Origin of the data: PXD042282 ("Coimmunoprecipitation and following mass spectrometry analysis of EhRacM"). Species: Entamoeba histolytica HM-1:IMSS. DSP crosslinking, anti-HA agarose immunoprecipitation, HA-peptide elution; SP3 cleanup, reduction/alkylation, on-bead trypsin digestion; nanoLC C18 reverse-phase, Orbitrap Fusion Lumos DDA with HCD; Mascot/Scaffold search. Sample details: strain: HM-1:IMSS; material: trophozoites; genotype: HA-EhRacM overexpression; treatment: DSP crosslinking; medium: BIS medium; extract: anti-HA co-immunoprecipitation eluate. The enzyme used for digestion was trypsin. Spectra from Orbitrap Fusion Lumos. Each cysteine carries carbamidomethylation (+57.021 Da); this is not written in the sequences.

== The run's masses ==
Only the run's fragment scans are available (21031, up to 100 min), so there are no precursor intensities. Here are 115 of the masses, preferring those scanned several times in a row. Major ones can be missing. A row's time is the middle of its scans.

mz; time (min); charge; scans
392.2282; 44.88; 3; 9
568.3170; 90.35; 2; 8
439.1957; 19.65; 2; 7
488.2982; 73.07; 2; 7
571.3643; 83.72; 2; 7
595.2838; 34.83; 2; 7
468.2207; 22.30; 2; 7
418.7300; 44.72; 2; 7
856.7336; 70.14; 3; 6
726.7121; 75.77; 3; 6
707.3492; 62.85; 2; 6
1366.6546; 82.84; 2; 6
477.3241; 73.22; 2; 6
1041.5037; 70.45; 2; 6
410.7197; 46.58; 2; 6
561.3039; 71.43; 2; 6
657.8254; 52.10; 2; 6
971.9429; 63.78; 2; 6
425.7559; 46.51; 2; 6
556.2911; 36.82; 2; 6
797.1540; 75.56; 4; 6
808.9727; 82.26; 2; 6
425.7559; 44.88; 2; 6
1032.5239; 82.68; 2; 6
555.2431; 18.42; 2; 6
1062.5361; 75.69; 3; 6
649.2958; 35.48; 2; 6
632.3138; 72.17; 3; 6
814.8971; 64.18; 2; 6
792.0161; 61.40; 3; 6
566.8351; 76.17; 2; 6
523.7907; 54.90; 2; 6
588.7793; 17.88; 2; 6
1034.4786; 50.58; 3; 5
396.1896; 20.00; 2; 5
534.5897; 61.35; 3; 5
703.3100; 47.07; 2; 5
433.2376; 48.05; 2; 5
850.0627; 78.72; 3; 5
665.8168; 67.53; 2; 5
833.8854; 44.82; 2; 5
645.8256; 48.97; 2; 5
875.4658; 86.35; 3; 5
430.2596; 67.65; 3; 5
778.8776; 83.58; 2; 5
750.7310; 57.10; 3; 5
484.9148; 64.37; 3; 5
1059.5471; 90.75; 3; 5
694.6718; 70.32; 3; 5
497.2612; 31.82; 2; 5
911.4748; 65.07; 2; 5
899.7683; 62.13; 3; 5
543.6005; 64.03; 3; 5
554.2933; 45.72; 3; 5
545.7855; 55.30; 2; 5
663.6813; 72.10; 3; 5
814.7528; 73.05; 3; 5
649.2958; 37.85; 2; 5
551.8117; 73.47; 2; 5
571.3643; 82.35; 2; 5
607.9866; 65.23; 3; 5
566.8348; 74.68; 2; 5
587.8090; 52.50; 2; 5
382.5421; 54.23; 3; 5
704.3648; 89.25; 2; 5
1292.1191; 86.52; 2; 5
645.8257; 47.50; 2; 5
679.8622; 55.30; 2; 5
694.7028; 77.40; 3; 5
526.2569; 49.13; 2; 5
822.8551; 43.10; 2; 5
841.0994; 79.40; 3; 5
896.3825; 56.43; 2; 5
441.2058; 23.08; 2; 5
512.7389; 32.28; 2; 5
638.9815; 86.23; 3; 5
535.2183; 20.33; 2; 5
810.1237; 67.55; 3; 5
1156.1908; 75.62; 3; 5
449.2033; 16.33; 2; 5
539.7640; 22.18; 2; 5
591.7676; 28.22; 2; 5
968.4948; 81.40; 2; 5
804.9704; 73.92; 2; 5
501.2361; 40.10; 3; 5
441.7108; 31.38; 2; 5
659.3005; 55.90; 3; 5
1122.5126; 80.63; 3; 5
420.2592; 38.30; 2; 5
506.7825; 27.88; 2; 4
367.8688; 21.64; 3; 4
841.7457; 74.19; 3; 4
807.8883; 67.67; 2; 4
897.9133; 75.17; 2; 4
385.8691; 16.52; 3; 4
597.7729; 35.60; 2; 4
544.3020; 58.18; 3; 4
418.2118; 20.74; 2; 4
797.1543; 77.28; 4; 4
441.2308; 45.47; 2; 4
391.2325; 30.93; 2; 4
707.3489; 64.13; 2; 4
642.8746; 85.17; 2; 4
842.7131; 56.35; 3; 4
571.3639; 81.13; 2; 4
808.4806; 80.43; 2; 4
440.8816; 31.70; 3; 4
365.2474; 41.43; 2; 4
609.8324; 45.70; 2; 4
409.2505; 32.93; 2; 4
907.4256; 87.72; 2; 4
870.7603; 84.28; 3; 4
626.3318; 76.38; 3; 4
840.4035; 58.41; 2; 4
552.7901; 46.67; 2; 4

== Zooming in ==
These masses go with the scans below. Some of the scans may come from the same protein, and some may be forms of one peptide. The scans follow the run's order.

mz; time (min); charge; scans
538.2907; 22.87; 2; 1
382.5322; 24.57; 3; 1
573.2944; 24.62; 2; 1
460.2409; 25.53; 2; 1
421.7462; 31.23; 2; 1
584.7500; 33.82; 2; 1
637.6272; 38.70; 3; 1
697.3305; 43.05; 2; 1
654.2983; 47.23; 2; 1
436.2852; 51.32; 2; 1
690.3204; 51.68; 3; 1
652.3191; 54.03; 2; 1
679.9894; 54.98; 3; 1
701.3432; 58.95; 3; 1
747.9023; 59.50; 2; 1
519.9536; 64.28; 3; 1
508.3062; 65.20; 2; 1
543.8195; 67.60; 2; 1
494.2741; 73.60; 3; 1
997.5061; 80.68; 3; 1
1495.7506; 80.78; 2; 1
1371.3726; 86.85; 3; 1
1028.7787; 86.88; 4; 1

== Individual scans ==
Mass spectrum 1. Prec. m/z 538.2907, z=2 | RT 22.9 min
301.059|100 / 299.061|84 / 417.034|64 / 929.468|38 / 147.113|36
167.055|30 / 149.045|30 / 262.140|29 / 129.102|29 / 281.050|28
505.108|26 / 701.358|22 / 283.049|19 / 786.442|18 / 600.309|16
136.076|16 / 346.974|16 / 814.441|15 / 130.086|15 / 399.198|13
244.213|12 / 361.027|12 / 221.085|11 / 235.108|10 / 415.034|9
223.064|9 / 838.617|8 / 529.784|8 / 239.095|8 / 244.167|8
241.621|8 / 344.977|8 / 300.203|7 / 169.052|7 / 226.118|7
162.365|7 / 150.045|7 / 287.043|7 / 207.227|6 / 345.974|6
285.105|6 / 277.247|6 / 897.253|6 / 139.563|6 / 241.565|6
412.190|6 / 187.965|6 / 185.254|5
Fragment annotation: 147.113 is y1, 262.140 is y2, 600.309 is b5, 701.358 is b6, 814.441 is b7, 929.468 is b8, 129.102 is y1-18, 130.086 is y1-17, 786.442 is a7
Top hit: RISNETLDK (98%)
Source protein: Vacuolar proton pump subunit B (EHI_189850, A0A8U0WP39)

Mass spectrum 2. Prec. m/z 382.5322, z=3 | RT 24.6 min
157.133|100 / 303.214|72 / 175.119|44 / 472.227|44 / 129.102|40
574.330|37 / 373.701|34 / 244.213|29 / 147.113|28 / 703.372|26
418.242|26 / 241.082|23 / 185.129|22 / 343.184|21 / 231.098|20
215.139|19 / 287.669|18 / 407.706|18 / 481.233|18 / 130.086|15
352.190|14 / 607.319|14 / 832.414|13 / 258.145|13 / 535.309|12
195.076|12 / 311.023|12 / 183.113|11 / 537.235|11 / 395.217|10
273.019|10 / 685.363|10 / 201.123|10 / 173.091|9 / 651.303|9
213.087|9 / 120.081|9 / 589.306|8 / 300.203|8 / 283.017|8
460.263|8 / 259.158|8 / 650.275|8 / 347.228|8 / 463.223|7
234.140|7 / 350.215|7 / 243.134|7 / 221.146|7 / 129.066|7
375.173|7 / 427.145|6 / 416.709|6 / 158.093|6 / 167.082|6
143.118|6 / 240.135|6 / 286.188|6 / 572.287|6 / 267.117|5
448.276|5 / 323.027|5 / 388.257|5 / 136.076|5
Fragment annotation: 175.119 is y1, 303.214 is y2, 418.242 is y3, 259.158 is y4^2+, 574.330 is y5, 287.669 is y5^2+, 703.372 is y6, 352.190 is y6^2+, 832.414 is y7, 416.709 is y7^2+, 481.233 is y8^2+, 185.129 is b2, 158.093 is y1-17, 286.188 is y2-17, 685.363 is y6-18, 343.184 is y6-18^2+, 407.706 is y7-18^2+, 472.227 is y8-18^2+, 157.133 is a2, 215.139 is int LE-28, 243.134 is int LE
Top hit: ALEEEGVDKR (99%)
Source protein: Calponin-homology (CH) domain-containing protein (EHI_154330, C4M596)

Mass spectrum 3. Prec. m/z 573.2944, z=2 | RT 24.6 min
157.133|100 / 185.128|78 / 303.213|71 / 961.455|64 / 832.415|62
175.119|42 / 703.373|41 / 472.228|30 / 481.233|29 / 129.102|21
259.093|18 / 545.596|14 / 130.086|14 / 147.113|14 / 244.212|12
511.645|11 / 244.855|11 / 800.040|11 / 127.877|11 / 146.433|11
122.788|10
Same neutral mass as scan 2, in a different charge state and at about the same time. Shared peaks include that scan's b2, y1, y2, y6, y7 and y8^2+.
Fragment annotation: 175.119 is y1, 303.213 is y2, 703.373 is y6, 832.415 is y7, 961.455 is y8, 481.233 is y8^2+, 185.128 is b2, 472.228 is y8-18^2+, 157.133 is a2, 259.093 is int EE
Top hit: ALEEEGVDKR (99%)
Source protein: Calponin-homology (CH) domain-containing protein (EHI_154330, C4M596)

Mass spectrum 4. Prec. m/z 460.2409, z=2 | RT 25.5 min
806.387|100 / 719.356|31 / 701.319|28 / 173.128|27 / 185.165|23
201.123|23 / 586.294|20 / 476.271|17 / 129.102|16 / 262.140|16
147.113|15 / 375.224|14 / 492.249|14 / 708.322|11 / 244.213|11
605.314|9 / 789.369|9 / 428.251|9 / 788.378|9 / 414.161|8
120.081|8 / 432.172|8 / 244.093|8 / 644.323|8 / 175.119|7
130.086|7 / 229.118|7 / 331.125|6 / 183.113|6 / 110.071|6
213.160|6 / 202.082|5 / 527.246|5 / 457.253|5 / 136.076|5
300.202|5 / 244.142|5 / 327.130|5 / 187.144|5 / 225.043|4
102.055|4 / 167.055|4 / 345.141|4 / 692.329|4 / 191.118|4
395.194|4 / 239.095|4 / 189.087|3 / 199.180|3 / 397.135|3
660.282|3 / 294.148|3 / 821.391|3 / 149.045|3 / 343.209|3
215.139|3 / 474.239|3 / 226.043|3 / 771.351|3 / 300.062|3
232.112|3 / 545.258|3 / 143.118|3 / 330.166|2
Against scan 1, the neutral mass is about 156.10 Da lighter. Recurring here: scan 1's y1 and y2. Shifted by that mass: scan 1's b6 to 545.258 (b5 here).
Fragment annotation: 147.113 is y1, 262.140 is y2, 375.224 is y3, 476.271 is y4, 605.314 is y5, 719.356 is y6, 806.387 is y7, 201.123 is b2, 545.258 is b5, 129.102 is y1-18, 130.086 is y1-17, 788.378 is y7-18, 789.369 is y7-17, 183.113 is b2-18, 527.246 is b5-18, 173.128 is a2, 187.144 is int TL-28, 202.082 is int SN, 215.139 is int TL, 229.118 is int LD, 244.093 is int NE, 327.130 is int NET-18, 330.166 is int TLD, 331.125 is int SNE, 345.141 is int NET, 432.172 is int SNET, 102.055 is immonium E
Top hit: ISNETLDK (99%)
Source protein: Vacuolar proton pump subunit B (EHI_189850, A0A8U0WP39)

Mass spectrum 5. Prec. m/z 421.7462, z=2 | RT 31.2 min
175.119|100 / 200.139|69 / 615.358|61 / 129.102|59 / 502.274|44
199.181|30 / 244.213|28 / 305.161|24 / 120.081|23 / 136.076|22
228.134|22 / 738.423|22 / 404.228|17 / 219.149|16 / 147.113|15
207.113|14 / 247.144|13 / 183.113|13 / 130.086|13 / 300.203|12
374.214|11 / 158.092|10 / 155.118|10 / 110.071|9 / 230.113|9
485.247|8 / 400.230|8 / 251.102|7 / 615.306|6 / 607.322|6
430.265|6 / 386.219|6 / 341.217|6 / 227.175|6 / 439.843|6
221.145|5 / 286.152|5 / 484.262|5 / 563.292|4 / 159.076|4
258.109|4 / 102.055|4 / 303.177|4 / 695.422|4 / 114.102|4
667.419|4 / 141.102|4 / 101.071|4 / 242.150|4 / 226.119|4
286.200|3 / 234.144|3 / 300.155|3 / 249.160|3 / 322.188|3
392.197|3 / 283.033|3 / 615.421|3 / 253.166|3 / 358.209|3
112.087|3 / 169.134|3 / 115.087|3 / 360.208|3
Fragment annotation: 175.119 is y1, 303.177 is y2, 374.214 is y3, 502.274 is y4, 615.358 is y5, 228.134 is b2, 341.217 is b3, 158.092 is y1-17, 286.152 is y2-17, 484.262 is y4-18, 485.247 is y4-17, 200.139 is a2, 199.181 is int LI-28, 227.175 is int LI, 242.150 is int IQ, 101.071 is immonium Q, 112.087 is immonium R-17
Top hit: NLIQAQR (99%)
Source protein: Calponin-homology (CH) domain-containing protein (EHI_154330, C4M596)

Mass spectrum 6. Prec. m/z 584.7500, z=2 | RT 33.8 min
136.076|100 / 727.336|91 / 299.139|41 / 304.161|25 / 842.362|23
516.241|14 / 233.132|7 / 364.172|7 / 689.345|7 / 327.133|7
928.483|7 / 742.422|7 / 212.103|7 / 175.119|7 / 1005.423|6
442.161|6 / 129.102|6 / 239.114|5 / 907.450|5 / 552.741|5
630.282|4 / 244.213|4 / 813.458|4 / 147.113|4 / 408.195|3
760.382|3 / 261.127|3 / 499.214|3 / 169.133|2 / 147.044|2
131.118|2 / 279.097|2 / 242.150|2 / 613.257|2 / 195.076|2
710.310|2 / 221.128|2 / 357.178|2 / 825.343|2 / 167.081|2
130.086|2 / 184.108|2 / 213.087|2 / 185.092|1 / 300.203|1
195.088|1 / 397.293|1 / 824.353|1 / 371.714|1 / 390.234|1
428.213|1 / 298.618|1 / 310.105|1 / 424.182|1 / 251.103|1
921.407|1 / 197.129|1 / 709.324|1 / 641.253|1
Fragment annotation: 175.119 is y1, 304.161 is y2, 516.241 is y4, 630.282 is y5, 727.336 is y6, 364.172 is y6^2+, 842.362 is y7, 1005.423 is y8, 327.133 is b2, 442.161 is b3, 499.214 is y4-17, 613.257 is y5-17, 709.324 is y6-18, 710.310 is y6-17, 824.353 is y7-18, 825.343 is y7-17, 299.139 is a2, 184.108 is int PN-28, 185.092 is int DP-28, 212.103 is int PN, 213.087 is int DP, 251.103 is int YD-28, 279.097 is int YD, 424.182 is int DPNP, 136.076 is immonium Y
Top hit: YYDPNPDER (99%)
Source protein: Vacuolar proton pump subunit B (EHI_189850, A0A8U0WP39)

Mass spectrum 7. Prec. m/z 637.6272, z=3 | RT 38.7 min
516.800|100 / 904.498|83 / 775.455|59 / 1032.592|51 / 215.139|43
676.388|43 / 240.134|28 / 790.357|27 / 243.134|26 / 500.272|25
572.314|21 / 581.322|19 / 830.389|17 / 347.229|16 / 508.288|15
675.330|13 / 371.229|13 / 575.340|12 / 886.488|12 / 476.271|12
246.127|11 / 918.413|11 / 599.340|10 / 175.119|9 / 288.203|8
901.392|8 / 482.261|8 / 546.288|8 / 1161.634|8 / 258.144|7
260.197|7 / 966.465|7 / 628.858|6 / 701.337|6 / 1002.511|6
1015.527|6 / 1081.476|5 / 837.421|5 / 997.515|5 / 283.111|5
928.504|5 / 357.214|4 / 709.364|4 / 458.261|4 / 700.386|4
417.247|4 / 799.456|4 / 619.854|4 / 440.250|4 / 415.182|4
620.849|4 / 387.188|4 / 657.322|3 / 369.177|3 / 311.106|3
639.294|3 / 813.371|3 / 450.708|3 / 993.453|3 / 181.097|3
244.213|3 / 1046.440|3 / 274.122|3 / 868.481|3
Fragment annotation: 175.119 is y1, 288.203 is y2, 417.247 is y3, 546.288 is y4, 675.330 is y5, 790.357 is y6, 918.413 is y7, 1081.476 is y8, 258.144 is b2, 371.229 is b3, 458.261 is b4, 830.389 is b7, 993.453 is b8, 657.322 is y5-18, 901.392 is y7-17, 450.708 is y7-18^2+, 240.134 is b2-18, 440.250 is b4-18
Top hit: KEISNEEYQDEEEIR (99%)
Source protein: Calponin-homology (CH) domain-containing protein (EHI_154330, C4M596)
Apparently also in the isolation window: LEKEVTVESIK/2 at m/z 637.86, with 243.134 is b2, 260.197 is y2, 347.229 is y3, 476.271 is y4, 500.272 is b4, 575.340 is y5, 599.340 is b5, 676.388 is y6, 700.386 is b6, 775.455 is y7, 799.456 is b7, 904.498 is y8, 928.504 is b8, 1015.527 is b9, 1032.592 is y9, 1161.634 is y10

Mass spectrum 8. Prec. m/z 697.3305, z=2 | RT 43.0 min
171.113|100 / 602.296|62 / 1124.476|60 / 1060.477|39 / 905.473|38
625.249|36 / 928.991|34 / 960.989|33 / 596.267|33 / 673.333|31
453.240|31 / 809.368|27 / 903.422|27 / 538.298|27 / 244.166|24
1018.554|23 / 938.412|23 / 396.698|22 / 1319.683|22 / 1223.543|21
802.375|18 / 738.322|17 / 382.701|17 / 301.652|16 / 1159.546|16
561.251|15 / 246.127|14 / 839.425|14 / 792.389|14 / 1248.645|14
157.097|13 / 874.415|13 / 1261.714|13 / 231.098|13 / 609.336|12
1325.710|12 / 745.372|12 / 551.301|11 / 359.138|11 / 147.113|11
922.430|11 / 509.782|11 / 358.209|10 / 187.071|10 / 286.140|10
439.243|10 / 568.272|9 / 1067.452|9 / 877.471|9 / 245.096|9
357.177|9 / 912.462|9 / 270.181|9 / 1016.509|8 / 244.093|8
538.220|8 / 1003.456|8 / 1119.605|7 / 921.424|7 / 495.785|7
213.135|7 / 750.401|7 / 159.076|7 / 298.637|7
Fragment annotation: 147.113 is y1, 538.220 is y4, 625.249 is y5, 809.368 is y7, 938.412 is y8, 1067.452 is y9, 1124.476 is y10, 1223.543 is y11, 171.113 is b2, 270.181 is b3, 561.251 is y5-64, 745.372 is y7-64, 874.415 is y8-64, 1003.456 is y9-64, 1060.477 is y10-64, 1159.546 is y11-64, 286.140 is int VGE
Top hit: AVVGEEALSM[Oxidation]EDK (99%)
Source protein: Vacuolar proton pump subunit B (EHI_189850, A0A8U0WP39)

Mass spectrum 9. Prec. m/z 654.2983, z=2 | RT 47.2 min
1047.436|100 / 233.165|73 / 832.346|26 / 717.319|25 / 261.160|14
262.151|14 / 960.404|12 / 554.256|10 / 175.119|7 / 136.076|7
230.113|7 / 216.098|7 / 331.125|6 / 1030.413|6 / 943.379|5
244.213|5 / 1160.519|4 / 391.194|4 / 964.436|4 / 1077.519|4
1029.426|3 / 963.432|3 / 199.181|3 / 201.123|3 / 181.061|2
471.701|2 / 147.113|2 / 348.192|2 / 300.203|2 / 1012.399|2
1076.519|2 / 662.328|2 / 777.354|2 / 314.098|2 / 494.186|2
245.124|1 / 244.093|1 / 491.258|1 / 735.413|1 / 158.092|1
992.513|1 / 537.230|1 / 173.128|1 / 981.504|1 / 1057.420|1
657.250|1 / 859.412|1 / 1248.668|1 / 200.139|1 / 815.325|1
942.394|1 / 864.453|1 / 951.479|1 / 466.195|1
Fragment annotation: 175.119 is y1, 262.151 is y2, 391.194 is y3, 554.256 is y4, 717.319 is y5, 832.346 is y6, 960.404 is y7, 1047.436 is y8, 1160.519 is y9, 261.160 is b2, 348.192 is b3, 158.092 is y1-17, 245.124 is y2-17, 537.230 is y4-17, 815.325 is y6-17, 942.394 is y7-18, 943.379 is y7-17, 471.701 is y7-18^2+, 1030.413 is y8-17, 1029.426 is b8-17, 233.165 is a2, 173.128 is int IS-28, 201.123 is int IS, 216.098 is int SQ, 244.093 is int QD, 331.125 is int SQD, 494.186 is int SQDY, 136.076 is immonium Y
Top hit: FISQDYYESR (99%)
Source protein: Vacuolar proton pump subunit B (EHI_189850, A0A8U0WP39)

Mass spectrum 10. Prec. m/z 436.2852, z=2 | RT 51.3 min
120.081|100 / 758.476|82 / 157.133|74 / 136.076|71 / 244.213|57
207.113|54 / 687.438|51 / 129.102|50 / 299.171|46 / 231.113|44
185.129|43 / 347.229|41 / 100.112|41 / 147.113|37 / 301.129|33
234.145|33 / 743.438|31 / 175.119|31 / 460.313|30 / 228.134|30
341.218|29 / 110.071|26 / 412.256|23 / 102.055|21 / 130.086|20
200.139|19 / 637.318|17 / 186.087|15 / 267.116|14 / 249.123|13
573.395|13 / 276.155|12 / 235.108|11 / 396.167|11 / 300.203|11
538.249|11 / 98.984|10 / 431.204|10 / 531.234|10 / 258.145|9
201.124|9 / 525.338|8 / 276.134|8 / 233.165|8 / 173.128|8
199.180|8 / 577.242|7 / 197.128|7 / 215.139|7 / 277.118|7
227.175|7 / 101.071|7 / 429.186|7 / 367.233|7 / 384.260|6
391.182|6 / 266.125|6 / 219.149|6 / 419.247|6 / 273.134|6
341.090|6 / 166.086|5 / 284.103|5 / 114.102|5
Fragment annotation: 147.113 is y1, 234.145 is y2, 347.229 is y3, 460.313 is y4, 573.395 is y5, 687.438 is y6, 758.476 is y7, 185.129 is b2, 299.171 is b3, 412.256 is b4, 525.338 is b5, 129.102 is y1-18, 130.086 is y1-17, 157.133 is a2, 384.260 is a4, 341.218 is int NII
Top hit: IANIILSK (99%)
Source protein: Calponin-homology (CH) domain-containing protein (EHI_154330, C4M596)

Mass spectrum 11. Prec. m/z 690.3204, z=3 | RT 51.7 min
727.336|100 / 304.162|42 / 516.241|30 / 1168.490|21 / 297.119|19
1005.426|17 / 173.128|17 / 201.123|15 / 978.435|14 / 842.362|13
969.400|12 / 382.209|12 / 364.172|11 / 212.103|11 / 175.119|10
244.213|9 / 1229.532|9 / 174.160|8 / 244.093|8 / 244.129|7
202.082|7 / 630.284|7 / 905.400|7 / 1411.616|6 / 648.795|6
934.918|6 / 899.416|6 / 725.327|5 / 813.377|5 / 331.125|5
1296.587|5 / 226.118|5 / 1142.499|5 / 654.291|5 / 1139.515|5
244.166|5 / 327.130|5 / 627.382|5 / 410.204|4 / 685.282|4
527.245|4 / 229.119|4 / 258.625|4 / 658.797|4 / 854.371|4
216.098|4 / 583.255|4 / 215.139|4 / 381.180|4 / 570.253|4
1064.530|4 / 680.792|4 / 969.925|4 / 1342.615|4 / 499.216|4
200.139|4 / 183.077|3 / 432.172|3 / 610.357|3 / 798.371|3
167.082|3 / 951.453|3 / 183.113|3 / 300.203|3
Against scan 6, the neutral mass is about 900.45 Da heavier. The peaks in common include scan 6's y1, y2, y4, y5, y6, y6^2+, y7 and y8. Moved by the same mass: that scan's b3 to 1342.615 (b11 here).
Fragment annotation: 175.119 is y1, 304.162 is y2, 516.241 is y4, 258.625 is y4^2+, 630.284 is y5, 727.336 is y6, 364.172 is y6^2+, 842.362 is y7, 1005.426 is y8, 1168.490 is y9, 1296.587 is y10, 648.795 is y10^2+, 1411.616 is y11, 813.377 is y13^2+, 934.918 is y15^2+, 978.435 is y16^2+, 201.123 is b2, 1064.530 is b9, 1342.615 is b11, 499.216 is y4-17, 969.925 is y16-17^2+, 183.113 is b2-18, 527.245 is b5-18, 173.128 is a2, 202.082 is int SN, 212.103 is int PN, 215.139 is int TL, 216.098 is int NE-28, 229.119 is int LD, 244.093 is int NE, 244.129 is int DK, 327.130 is int DPN, 331.125 is int SNE, 432.172 is int SNET, 570.253 is int DKYY
Top hit: ISNETLDKYYDPNPDER (99%)
Source protein: Vacuolar proton pump subunit B (EHI_189850, A0A8U0WP39)

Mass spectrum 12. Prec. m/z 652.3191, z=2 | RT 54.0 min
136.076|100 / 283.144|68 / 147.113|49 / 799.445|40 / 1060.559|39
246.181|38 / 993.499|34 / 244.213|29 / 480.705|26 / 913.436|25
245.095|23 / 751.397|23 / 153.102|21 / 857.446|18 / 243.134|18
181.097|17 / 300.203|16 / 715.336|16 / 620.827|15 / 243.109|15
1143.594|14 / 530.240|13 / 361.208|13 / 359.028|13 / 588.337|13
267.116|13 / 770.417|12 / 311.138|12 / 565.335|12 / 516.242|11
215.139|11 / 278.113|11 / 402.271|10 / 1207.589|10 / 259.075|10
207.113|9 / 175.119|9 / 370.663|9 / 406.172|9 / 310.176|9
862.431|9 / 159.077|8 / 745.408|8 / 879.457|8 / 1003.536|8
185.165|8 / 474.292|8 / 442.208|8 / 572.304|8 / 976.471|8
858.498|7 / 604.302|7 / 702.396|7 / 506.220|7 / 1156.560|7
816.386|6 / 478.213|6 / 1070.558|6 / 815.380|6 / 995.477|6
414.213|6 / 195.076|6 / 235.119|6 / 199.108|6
Fragment annotation: 147.113 is y1, 246.181 is y2, 361.208 is y3, 474.292 is y4, 588.337 is y5, 751.397 is y6, 879.457 is y7, 993.499 is y8, 1156.560 is y9, 311.138 is b2, 862.431 is y7-17, 976.471 is y8-17, 283.144 is a2, 406.172 is int YNQ, 136.076 is immonium Y
Top hit: FYNQYNIDVK (99%)
Source protein: Calponin-homology (CH) domain-containing protein (EHI_154330, C4M596)

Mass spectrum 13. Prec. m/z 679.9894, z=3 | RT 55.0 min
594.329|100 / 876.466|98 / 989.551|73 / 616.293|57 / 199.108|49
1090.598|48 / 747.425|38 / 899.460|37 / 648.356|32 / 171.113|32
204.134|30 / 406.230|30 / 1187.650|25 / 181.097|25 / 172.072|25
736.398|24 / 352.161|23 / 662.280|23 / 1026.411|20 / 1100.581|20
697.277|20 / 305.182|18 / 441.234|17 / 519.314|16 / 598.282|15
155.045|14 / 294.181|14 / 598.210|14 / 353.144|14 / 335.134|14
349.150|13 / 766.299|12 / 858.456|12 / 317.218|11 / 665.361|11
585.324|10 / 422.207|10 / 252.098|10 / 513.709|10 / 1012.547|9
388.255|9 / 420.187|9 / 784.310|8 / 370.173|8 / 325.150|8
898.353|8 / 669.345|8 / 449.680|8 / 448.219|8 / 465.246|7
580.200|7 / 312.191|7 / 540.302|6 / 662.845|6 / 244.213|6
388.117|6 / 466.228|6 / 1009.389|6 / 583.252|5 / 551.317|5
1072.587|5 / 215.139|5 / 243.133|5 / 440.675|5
Fragment annotation: 204.134 is y2, 317.218 is y3, 388.255 is y4, 551.317 is y5, 665.361 is y6, 736.398 is y7, 899.460 is y8, 1012.547 is y9, 598.210 is b5, 697.277 is b6, 784.310 is b7, 898.353 is b8, 449.680 is b8^2+, 1026.411 is b9, 513.709 is b9^2+, 580.200 is b5-18, 766.299 is b7-18, 440.675 is b8-18^2+, 1009.389 is b9-17, 349.150 is int YAN, 420.187 is int ANYA
Top hit: EDHSEVSNQLYANYAIGK (99%)
Source protein: Vacuolar proton pump subunit B (EHI_189850, A0A8U0WP39)
Apparently also in the isolation window: GNPTIEVEITTGK/2 at m/z 679.86, with 172.072 is b2, 305.182 is y3, 370.173 is b4, 406.230 is y4, 519.314 is y5, 648.356 is y6, 747.425 is y7, 876.466 is y8, 989.551 is y9, 1090.598 is y10, 1187.650 is y11

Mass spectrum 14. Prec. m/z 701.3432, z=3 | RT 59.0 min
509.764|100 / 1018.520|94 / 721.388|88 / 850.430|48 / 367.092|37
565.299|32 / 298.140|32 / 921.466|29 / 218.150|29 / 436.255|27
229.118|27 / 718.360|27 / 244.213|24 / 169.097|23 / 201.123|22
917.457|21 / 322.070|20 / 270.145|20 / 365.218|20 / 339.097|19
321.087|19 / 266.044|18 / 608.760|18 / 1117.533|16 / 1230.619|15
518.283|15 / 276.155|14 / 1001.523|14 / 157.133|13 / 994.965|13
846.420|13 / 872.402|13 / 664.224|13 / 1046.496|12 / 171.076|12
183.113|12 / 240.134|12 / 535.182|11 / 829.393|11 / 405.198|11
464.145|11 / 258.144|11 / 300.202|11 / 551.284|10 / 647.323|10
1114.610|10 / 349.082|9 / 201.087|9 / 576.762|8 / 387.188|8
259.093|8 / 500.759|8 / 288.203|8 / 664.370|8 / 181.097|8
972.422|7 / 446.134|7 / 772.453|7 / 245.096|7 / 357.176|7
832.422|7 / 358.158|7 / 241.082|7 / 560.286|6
Fragment annotation: 276.155 is y2, 405.198 is y3, 518.283 is y4, 647.323 is y5, 718.360 is y6, 846.420 is y7, 917.457 is y8, 1046.496 is y9, 1117.533 is y10, 1230.619 is y11, 994.965 is y17^2+, 229.118 is b2, 358.158 is b3, 872.402 is b7, 258.144 is y2-18, 387.188 is y3-18, 829.393 is y7-17, 201.123 is a2
Top hit: LDEEEQKLAEAQAEIEEK (99%)
Source protein: Calponin-homology (CH) domain-containing protein (EHI_154330, C4M596)

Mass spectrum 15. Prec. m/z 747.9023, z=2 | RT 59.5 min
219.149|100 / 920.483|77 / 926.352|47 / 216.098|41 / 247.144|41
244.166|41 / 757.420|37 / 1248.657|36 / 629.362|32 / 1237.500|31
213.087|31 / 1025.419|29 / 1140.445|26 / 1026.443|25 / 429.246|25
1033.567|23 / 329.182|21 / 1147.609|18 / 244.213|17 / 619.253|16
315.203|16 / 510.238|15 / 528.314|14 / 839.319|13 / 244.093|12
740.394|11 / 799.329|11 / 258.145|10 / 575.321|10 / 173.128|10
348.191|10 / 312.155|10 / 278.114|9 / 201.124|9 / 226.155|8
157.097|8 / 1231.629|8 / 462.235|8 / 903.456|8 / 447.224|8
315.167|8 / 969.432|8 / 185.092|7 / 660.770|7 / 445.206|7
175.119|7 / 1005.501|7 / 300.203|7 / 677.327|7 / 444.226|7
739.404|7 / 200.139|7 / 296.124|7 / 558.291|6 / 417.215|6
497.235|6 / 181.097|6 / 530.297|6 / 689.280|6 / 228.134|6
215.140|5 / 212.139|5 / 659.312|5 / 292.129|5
Fragment annotation: 244.166 is y2, 315.203 is y3, 429.246 is y4, 528.314 is y5, 629.362 is y6, 757.420 is y7, 920.483 is y8, 1033.567 is y9, 1147.609 is y10, 1248.657 is y11, 247.144 is b2, 348.191 is b3, 462.235 is b4, 575.321 is b5, 226.155 is y2-18, 739.404 is y7-18, 740.394 is y7-17, 903.456 is y8-17, 1231.629 is y11-17, 444.226 is b4-18, 445.206 is b4-17, 558.291 is b5-17, 219.149 is a2, 173.128 is int VT-28, 200.139 is int NL-28, 201.124 is int VT, 216.098 is int TN, 228.134 is int NL, 292.129 is int YQ, 315.167 is int VTN, 329.182 is int TNL
Top hit: FVTNLYQTVNAPK (99%)
Source protein: Calponin-homology (CH) domain-containing protein (EHI_154330, C4M596)

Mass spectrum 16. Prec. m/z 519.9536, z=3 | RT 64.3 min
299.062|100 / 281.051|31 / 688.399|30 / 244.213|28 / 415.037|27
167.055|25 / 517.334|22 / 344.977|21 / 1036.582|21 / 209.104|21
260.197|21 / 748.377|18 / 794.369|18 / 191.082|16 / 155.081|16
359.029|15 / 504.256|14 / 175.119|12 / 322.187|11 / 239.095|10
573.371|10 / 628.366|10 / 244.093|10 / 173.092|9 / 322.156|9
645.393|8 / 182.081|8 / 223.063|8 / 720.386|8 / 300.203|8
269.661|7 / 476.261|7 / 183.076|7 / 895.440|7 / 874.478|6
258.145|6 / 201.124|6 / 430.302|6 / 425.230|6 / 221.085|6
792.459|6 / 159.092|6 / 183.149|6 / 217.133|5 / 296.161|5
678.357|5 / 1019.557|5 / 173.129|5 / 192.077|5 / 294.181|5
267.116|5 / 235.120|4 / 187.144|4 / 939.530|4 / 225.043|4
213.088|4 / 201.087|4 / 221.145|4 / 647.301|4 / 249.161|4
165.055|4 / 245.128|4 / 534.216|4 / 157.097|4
Fragment annotation: 260.197 is y2, 187.144 is y3^2+, 430.302 is y4, 517.334 is y5, 645.393 is y6, 792.459 is y7, 939.530 is y8, 1036.582 is y9, 201.087 is b2, 628.366 is y6-17, 1019.557 is y9-17, 183.076 is b2-18, 296.161 is b3-18, 504.256 is b5-18, 748.377 is b7-18, 895.440 is b8-18, 173.092 is a2, 258.145 is int SGI, 322.187 is int LAH
Top hit: EALAHPFFQSGIIK (99%)
Source protein: dual-specificity kinase (EHI_141870, C4LW33)

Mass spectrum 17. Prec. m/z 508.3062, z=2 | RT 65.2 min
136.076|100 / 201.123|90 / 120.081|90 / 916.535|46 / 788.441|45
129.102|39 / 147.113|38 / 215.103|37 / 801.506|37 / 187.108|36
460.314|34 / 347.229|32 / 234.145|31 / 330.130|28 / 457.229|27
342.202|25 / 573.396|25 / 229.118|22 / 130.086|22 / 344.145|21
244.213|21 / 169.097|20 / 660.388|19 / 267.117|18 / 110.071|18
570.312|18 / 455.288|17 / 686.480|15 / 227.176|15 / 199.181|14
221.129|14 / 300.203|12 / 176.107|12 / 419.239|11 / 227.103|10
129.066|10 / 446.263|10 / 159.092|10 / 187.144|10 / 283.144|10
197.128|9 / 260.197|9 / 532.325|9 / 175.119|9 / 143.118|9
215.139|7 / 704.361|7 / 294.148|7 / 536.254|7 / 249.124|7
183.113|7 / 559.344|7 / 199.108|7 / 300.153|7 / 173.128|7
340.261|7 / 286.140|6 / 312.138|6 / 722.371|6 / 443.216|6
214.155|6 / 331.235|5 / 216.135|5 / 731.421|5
Fragment annotation: 147.113 is y1, 234.145 is y2, 347.229 is y3, 460.314 is y4, 573.396 is y5, 686.480 is y6, 801.506 is y7, 916.535 is y8, 215.103 is b2, 330.130 is b3, 443.216 is b4, 129.102 is y1-18, 130.086 is y1-17, 216.135 is y2-18, 187.108 is a2, 340.261 is int LIL, 342.202 is int DLI, 344.145 is int DDL, 455.288 is int DLIL, 457.229 is int DDLI
Top hit: VDDLILLSK (99%)
Source protein: Calponin-homology (CH) domain-containing protein (EHI_154330, C4M596)
Apparently also in the isolation window: DLGAQLPFR/2 at m/z 508.78, with 175.119 is y1, 229.118 is b2, 286.140 is b3, 419.239 is y3, 532.325 is y4, 731.421 is y6, 788.441 is y7

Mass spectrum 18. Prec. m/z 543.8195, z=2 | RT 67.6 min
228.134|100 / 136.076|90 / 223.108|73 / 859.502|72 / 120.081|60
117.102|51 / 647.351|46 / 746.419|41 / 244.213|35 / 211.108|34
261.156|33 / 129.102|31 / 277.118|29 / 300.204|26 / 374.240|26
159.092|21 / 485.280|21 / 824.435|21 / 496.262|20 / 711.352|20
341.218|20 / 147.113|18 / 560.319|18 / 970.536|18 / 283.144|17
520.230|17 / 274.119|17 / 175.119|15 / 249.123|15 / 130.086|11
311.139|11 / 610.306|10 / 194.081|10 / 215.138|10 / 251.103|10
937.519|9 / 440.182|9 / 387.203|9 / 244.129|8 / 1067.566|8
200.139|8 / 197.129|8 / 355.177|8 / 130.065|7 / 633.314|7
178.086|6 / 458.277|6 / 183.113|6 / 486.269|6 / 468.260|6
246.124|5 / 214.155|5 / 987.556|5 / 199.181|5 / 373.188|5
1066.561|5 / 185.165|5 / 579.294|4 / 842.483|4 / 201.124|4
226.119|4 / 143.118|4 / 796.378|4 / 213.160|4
Fragment annotation: 147.113 is y1, 261.156 is y2, 374.240 is y3, 560.319 is y4, 647.351 is y5, 746.419 is y6, 859.502 is y7, 987.556 is y8, 228.134 is b2, 341.218 is b3, 129.102 is y1-18, 130.086 is y1-17, 244.129 is y2-17, 842.483 is y7-17, 970.536 is y8-17, 485.280 is y8-18^2+, 211.108 is b2-17, 200.139 is a2, 185.165 is int LV-28, 213.160 is int LV, 246.124 is int SW-28, 274.119 is int SW, 355.177 is int VSW-18, 373.188 is int VSW, 387.203 is int SWL, 486.269 is int LVSW, 159.092 is immonium W
Top hit: VQLVSWLNK (99%)
Source protein: Calponin-homology (CH) domain-containing protein (EHI_154330, C4M596)
Apparently also in the isolation window: SYYFEILTNPSHR/3 at m/z 542.94, with 175.119 is y1, 251.103 is b2, 496.262 is y4, 610.306 is y5, 711.352 is y6, 824.435 is y7, 937.519 is y8, 1066.561 is y9

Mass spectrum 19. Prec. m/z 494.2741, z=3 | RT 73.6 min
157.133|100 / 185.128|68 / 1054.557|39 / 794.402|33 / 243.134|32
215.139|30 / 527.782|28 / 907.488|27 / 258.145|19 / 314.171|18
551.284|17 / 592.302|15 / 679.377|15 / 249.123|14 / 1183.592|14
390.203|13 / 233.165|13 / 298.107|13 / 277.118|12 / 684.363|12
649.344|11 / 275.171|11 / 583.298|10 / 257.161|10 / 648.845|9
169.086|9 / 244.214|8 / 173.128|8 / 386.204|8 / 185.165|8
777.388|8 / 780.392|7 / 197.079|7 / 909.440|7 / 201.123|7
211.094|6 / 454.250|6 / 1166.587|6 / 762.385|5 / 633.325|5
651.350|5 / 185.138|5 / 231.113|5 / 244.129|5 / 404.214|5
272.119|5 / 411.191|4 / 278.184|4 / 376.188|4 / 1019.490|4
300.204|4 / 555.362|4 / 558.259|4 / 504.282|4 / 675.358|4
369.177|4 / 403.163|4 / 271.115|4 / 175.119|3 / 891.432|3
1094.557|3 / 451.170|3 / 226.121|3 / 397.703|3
Fragment annotation: 275.171 is y2, 404.214 is y3, 551.284 is y4, 679.377 is y5, 794.402 is y6, 397.703 is y6^2+, 907.488 is y7, 454.250 is y7^2+, 1054.557 is y8, 527.782 is y8^2+, 1183.592 is y9, 592.302 is y9^2+, 648.845 is y10^2+, 684.363 is y11^2+, 185.128 is b2, 257.161 is y2-18, 258.145 is y2-17, 386.204 is y3-18, 583.298 is y9-18^2+, 675.358 is y11-18^2+, 157.133 is a2, 215.139 is int LE-28, 243.134 is int LE, 244.129 is int DK, 249.123 is int EF-28, 277.118 is int EF, 314.171 is int ALE, 376.188 is int FLD, 390.203 is int LEF, 504.282 is int FLDK, 649.344 is y10^2+ 13C
Top hit: LALEFLDKFEQK (99%)
Source protein: Vacuolar proton pump subunit B (EHI_189850, A0A8U0WP39)

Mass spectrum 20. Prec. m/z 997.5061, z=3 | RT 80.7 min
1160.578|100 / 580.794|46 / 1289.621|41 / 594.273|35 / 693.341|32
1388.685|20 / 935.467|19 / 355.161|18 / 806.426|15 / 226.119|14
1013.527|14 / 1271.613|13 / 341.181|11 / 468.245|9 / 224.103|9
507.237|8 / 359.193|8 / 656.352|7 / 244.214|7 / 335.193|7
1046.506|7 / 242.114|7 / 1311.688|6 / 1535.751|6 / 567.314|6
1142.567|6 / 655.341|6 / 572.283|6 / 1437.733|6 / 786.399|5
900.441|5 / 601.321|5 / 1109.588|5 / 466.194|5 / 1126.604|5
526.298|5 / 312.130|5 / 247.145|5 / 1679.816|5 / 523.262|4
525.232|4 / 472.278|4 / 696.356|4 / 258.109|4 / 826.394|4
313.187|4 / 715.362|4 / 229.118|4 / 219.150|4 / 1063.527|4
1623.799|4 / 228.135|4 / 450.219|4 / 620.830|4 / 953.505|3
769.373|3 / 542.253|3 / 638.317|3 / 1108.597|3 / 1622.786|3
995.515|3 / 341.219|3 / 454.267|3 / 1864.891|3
Fragment annotation: 335.193 is y3, 450.219 is y4, 507.237 is y5, 594.273 is y6, 693.341 is y7, 806.426 is y8, 935.467 is y9, 1063.527 is y10, 1160.578 is y11, 580.794 is y11^2+, 1289.621 is y12, 1388.685 is y13, 1535.751 is y14, 1622.786 is y15, 1679.816 is y16, 1864.891 is y18, 359.193 is b4, 472.278 is b5, 601.321 is b6, 715.362 is b7, 786.399 is b8, 900.441 is b9, 1013.527 is b10, 1126.604 is b11, 1311.688 is b13, 1046.506 is y10-17, 523.262 is y10-18^2+, 1142.567 is y11-18, 572.283 is y11-17^2+, 1271.613 is y12-18, 242.114 is b3-18, 341.181 is b4-18, 454.267 is b5-18, 769.373 is b8-17, 995.515 is b10-18, 1108.597 is b11-18, 1109.588 is b11-17, 1437.733 is b15-18, 219.150 is int FV-28, 226.119 is int PQ, 228.135 is int NL, 229.118 is int VE, 247.145 is int FV, 258.109 is int QE, 341.219 is int NLL, 355.161 is int EPQ, 468.245 is int PQEI, 567.314 is int PQEIV, 1623.799 is y15 13C
Top hit: ATSVLENANLLNAGSFVEPQEIVSGDSTK (99%)
Source protein: Calponin-homology (CH) domain-containing protein (EHI_154330, C4M596)

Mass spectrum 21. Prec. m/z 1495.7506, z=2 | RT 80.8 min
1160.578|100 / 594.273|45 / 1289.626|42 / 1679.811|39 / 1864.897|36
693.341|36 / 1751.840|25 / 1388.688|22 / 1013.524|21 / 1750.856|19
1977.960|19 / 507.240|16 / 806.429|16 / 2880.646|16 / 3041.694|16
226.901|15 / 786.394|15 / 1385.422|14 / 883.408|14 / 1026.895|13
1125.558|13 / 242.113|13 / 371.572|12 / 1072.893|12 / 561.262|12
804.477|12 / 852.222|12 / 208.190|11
The same neutral mass as scan 20, at another charge and at about the same time. Shared peaks include scan 20's y6, y7, y8, y11, y12, y13, y16 and y18.
Fragment annotation: 507.240 is y5, 594.273 is y6, 693.341 is y7, 806.429 is y8, 1160.578 is y11, 1289.626 is y12, 1388.688 is y13, 1679.811 is y16, 1750.856 is y17, 1864.897 is y18, 1977.960 is y19, 786.394 is b8, 1013.524 is b10, 242.113 is b3-18, 883.408 is b9-17
Top hit: ATSVLENANLLNAGSFVEPQEIVSGDSTK (90%)
Source protein: Calponin-homology (CH) domain-containing protein (EHI_154330, C4M596)

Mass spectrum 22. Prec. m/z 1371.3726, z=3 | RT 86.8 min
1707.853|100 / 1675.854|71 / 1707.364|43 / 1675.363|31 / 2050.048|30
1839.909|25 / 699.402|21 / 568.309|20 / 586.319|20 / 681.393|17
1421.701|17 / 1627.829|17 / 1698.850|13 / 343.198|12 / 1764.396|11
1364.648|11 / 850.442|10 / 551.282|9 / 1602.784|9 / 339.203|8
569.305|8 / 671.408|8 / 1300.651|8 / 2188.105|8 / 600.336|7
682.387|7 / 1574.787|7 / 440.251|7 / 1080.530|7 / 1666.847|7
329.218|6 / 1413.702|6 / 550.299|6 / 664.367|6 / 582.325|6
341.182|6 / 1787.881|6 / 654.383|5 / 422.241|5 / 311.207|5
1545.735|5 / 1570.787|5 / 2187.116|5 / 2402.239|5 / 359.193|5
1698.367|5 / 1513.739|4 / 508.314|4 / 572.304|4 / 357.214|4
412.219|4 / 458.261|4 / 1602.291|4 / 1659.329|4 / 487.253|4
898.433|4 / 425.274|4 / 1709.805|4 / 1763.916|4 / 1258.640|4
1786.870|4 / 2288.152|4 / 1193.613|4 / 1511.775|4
Fragment annotation: 850.442 is y7, 1080.530 is y9, 1193.613 is y10, 1413.702 is y12, 1627.829 is y14, 1839.909 is y16, 2050.048 is y18, 2187.116 is y19, 2288.152 is y20, 1258.640 is y22^2+, 1421.701 is y25^2+, 1545.735 is y27^2+, 1602.291 is y28^2+, 1707.364 is y30^2+, 357.214 is b4, 458.261 is b5, 586.319 is b6, 699.402 is b7, 1364.648 is y24-17^2+, 1513.739 is y27-64^2+, 1698.850 is y30-17^2+, 339.203 is b4-18, 440.251 is b5-18, 568.309 is b6-18, 681.393 is b7-18, 329.218 is a4, 671.408 is a7, 343.198 is int ITQ, 359.193 is int GSIT, 425.274 is int PILT, 1602.784 is y28^2+ 13C, 1707.853 is y30^2+ 13C, 2188.105 is y19 13C
Top hit: VGSITQIPILTM[Oxidation]PNDDITHPIPDLTGYITEGQIYVDR (90%)
Source protein: Vacuolar proton pump subunit B (EHI_189850, A0A8U0WP39)

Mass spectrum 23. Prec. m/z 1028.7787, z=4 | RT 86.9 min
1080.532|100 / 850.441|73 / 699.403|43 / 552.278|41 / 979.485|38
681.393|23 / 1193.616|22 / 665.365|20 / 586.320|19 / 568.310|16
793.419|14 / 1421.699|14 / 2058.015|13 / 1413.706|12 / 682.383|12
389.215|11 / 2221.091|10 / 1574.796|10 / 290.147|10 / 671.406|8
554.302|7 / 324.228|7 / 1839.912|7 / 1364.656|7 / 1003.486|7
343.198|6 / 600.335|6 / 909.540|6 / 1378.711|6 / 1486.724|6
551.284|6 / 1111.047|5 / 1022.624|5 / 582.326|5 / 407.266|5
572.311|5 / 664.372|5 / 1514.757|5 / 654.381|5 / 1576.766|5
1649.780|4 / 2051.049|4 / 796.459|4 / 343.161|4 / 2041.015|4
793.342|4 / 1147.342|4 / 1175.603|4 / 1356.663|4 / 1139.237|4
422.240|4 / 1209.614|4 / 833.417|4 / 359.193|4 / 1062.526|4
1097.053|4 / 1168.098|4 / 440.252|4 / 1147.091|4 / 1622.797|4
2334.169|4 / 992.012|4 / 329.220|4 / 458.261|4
The same neutral mass as scan 22, in a different charge state and at about the same time. The peaks in common include scan 22's b6, b7, y7, y9, y10, y12, y16 and y25^2+.
Fragment annotation: 290.147 is y2, 389.215 is y3, 552.278 is y4, 665.365 is y5, 793.419 is y6, 850.441 is y7, 979.485 is y8, 1080.532 is y9, 1193.616 is y10, 1413.706 is y12, 1514.757 is y13, 1839.912 is y16, 1421.699 is y25^2+, 458.261 is b5, 586.320 is b6, 699.403 is b7, 796.459 is b8, 909.540 is b9, 1022.624 is b10, 1378.711 is b26^2+, 833.417 is y7-17, 1062.526 is y9-18, 1175.603 is y10-18, 1364.656 is y24-17^2+, 440.252 is b5-18, 568.310 is b6-18, 681.393 is b7-18, 682.383 is b7-17, 671.406 is a7, 324.228 is int IPI, 343.198 is int ITQ, 359.193 is int GSIT, 572.311 is int PILTM[Oxidation]
Top hit: VGSITQIPILTM[Oxidation]PNDDITHPIPDLTGYITEGQIYVDR (99%)
Source protein: Vacuolar proton pump subunit B (EHI_189850, A0A8U0WP39)

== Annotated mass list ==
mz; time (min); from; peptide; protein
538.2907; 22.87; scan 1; RISNETLDK; Vacuolar proton pump subunit B (A0A8U0WP39)
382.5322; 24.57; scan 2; ALEEEGVDKR; Calponin-homology (CH) domain-containing protein (C4M596)
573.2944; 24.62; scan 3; ALEEEGVDKR; Calponin-homology (CH) domain-containing protein (C4M596)
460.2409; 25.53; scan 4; ISNETLDK; Vacuolar proton pump subunit B (A0A8U0WP39)
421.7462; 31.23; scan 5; NLIQAQR; Calponin-homology (CH) domain-containing protein (C4M596)
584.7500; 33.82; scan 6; YYDPNPDER; Vacuolar proton pump subunit B (A0A8U0WP39)
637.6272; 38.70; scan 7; KEISNEEYQDEEEIR; Calponin-homology (CH) domain-containing protein (C4M596)
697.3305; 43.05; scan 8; AVVGEEALSM[Oxidation]EDK; Vacuolar proton pump subunit B (A0A8U0WP39)
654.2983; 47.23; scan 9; FISQDYYESR; Vacuolar proton pump subunit B (A0A8U0WP39)
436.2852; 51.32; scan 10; IANIILSK; Calponin-homology (CH) domain-containing protein (C4M596)
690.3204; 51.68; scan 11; ISNETLDKYYDPNPDER; Vacuolar proton pump subunit B (A0A8U0WP39)
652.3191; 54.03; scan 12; FYNQYNIDVK; Calponin-homology (CH) domain-containing protein (C4M596)
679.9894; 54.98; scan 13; EDHSEVSNQLYANYAIGK; Vacuolar proton pump subunit B (A0A8U0WP39)
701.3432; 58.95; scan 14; LDEEEQKLAEAQAEIEEK; Calponin-homology (CH) domain-containing protein (C4M596)
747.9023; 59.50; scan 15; FVTNLYQTVNAPK; Calponin-homology (CH) domain-containing protein (C4M596)
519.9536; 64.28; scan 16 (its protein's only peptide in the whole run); EALAHPFFQSGIIK; dual-specificity kinase (C4LW33) (rests on one peptide)
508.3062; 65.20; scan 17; VDDLILLSK; Calponin-homology (CH) domain-containing protein (C4M596)
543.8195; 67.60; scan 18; VQLVSWLNK; Calponin-homology (CH) domain-containing protein (C4M596)
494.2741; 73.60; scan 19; LALEFLDKFEQK; Vacuolar proton pump subunit B (A0A8U0WP39)
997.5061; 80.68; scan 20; ATSVLENANLLNAGSFVEPQEIVSGDSTK; Calponin-homology (CH) domain-containing protein (C4M596)
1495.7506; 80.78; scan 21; ATSVLENANLLNAGSFVEPQEIVSGDSTK; Calponin-homology (CH) domain-containing protein (C4M596)
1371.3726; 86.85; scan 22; VGSITQIPILTM[Oxidation]PNDDITHPIPDLTGYITEGQIYVDR; Vacuolar proton pump subunit B (A0A8U0WP39)
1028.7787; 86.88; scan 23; VGSITQIPILTM[Oxidation]PNDDITHPIPDLTGYITEGQIYVDR; Vacuolar proton pump subunit B (A0A8U0WP39)

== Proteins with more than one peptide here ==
- Scans 1, 4, 6, 8, 9, 11, 13, 19, 22 and 23: 9 peptides of Vacuolar proton pump subunit B (EHI_189850, A0A8U0WP39). These scans cover residues 322-358, 390-407, 414-448 and 471-488 of its 496 residues.
- Scans 2, 3, 5, 7, 10, 12, 14, 15, 17, 18, 20 and 21: 10 peptides of Calponin-homology (CH) domain-containing protein (EHI_154330, C4M596). These scans cover residues 32-40, 81-90, 109-116, 176-185, 224-252, 256-283, 343-360, 367-375 and 388-394 of its 946 residues.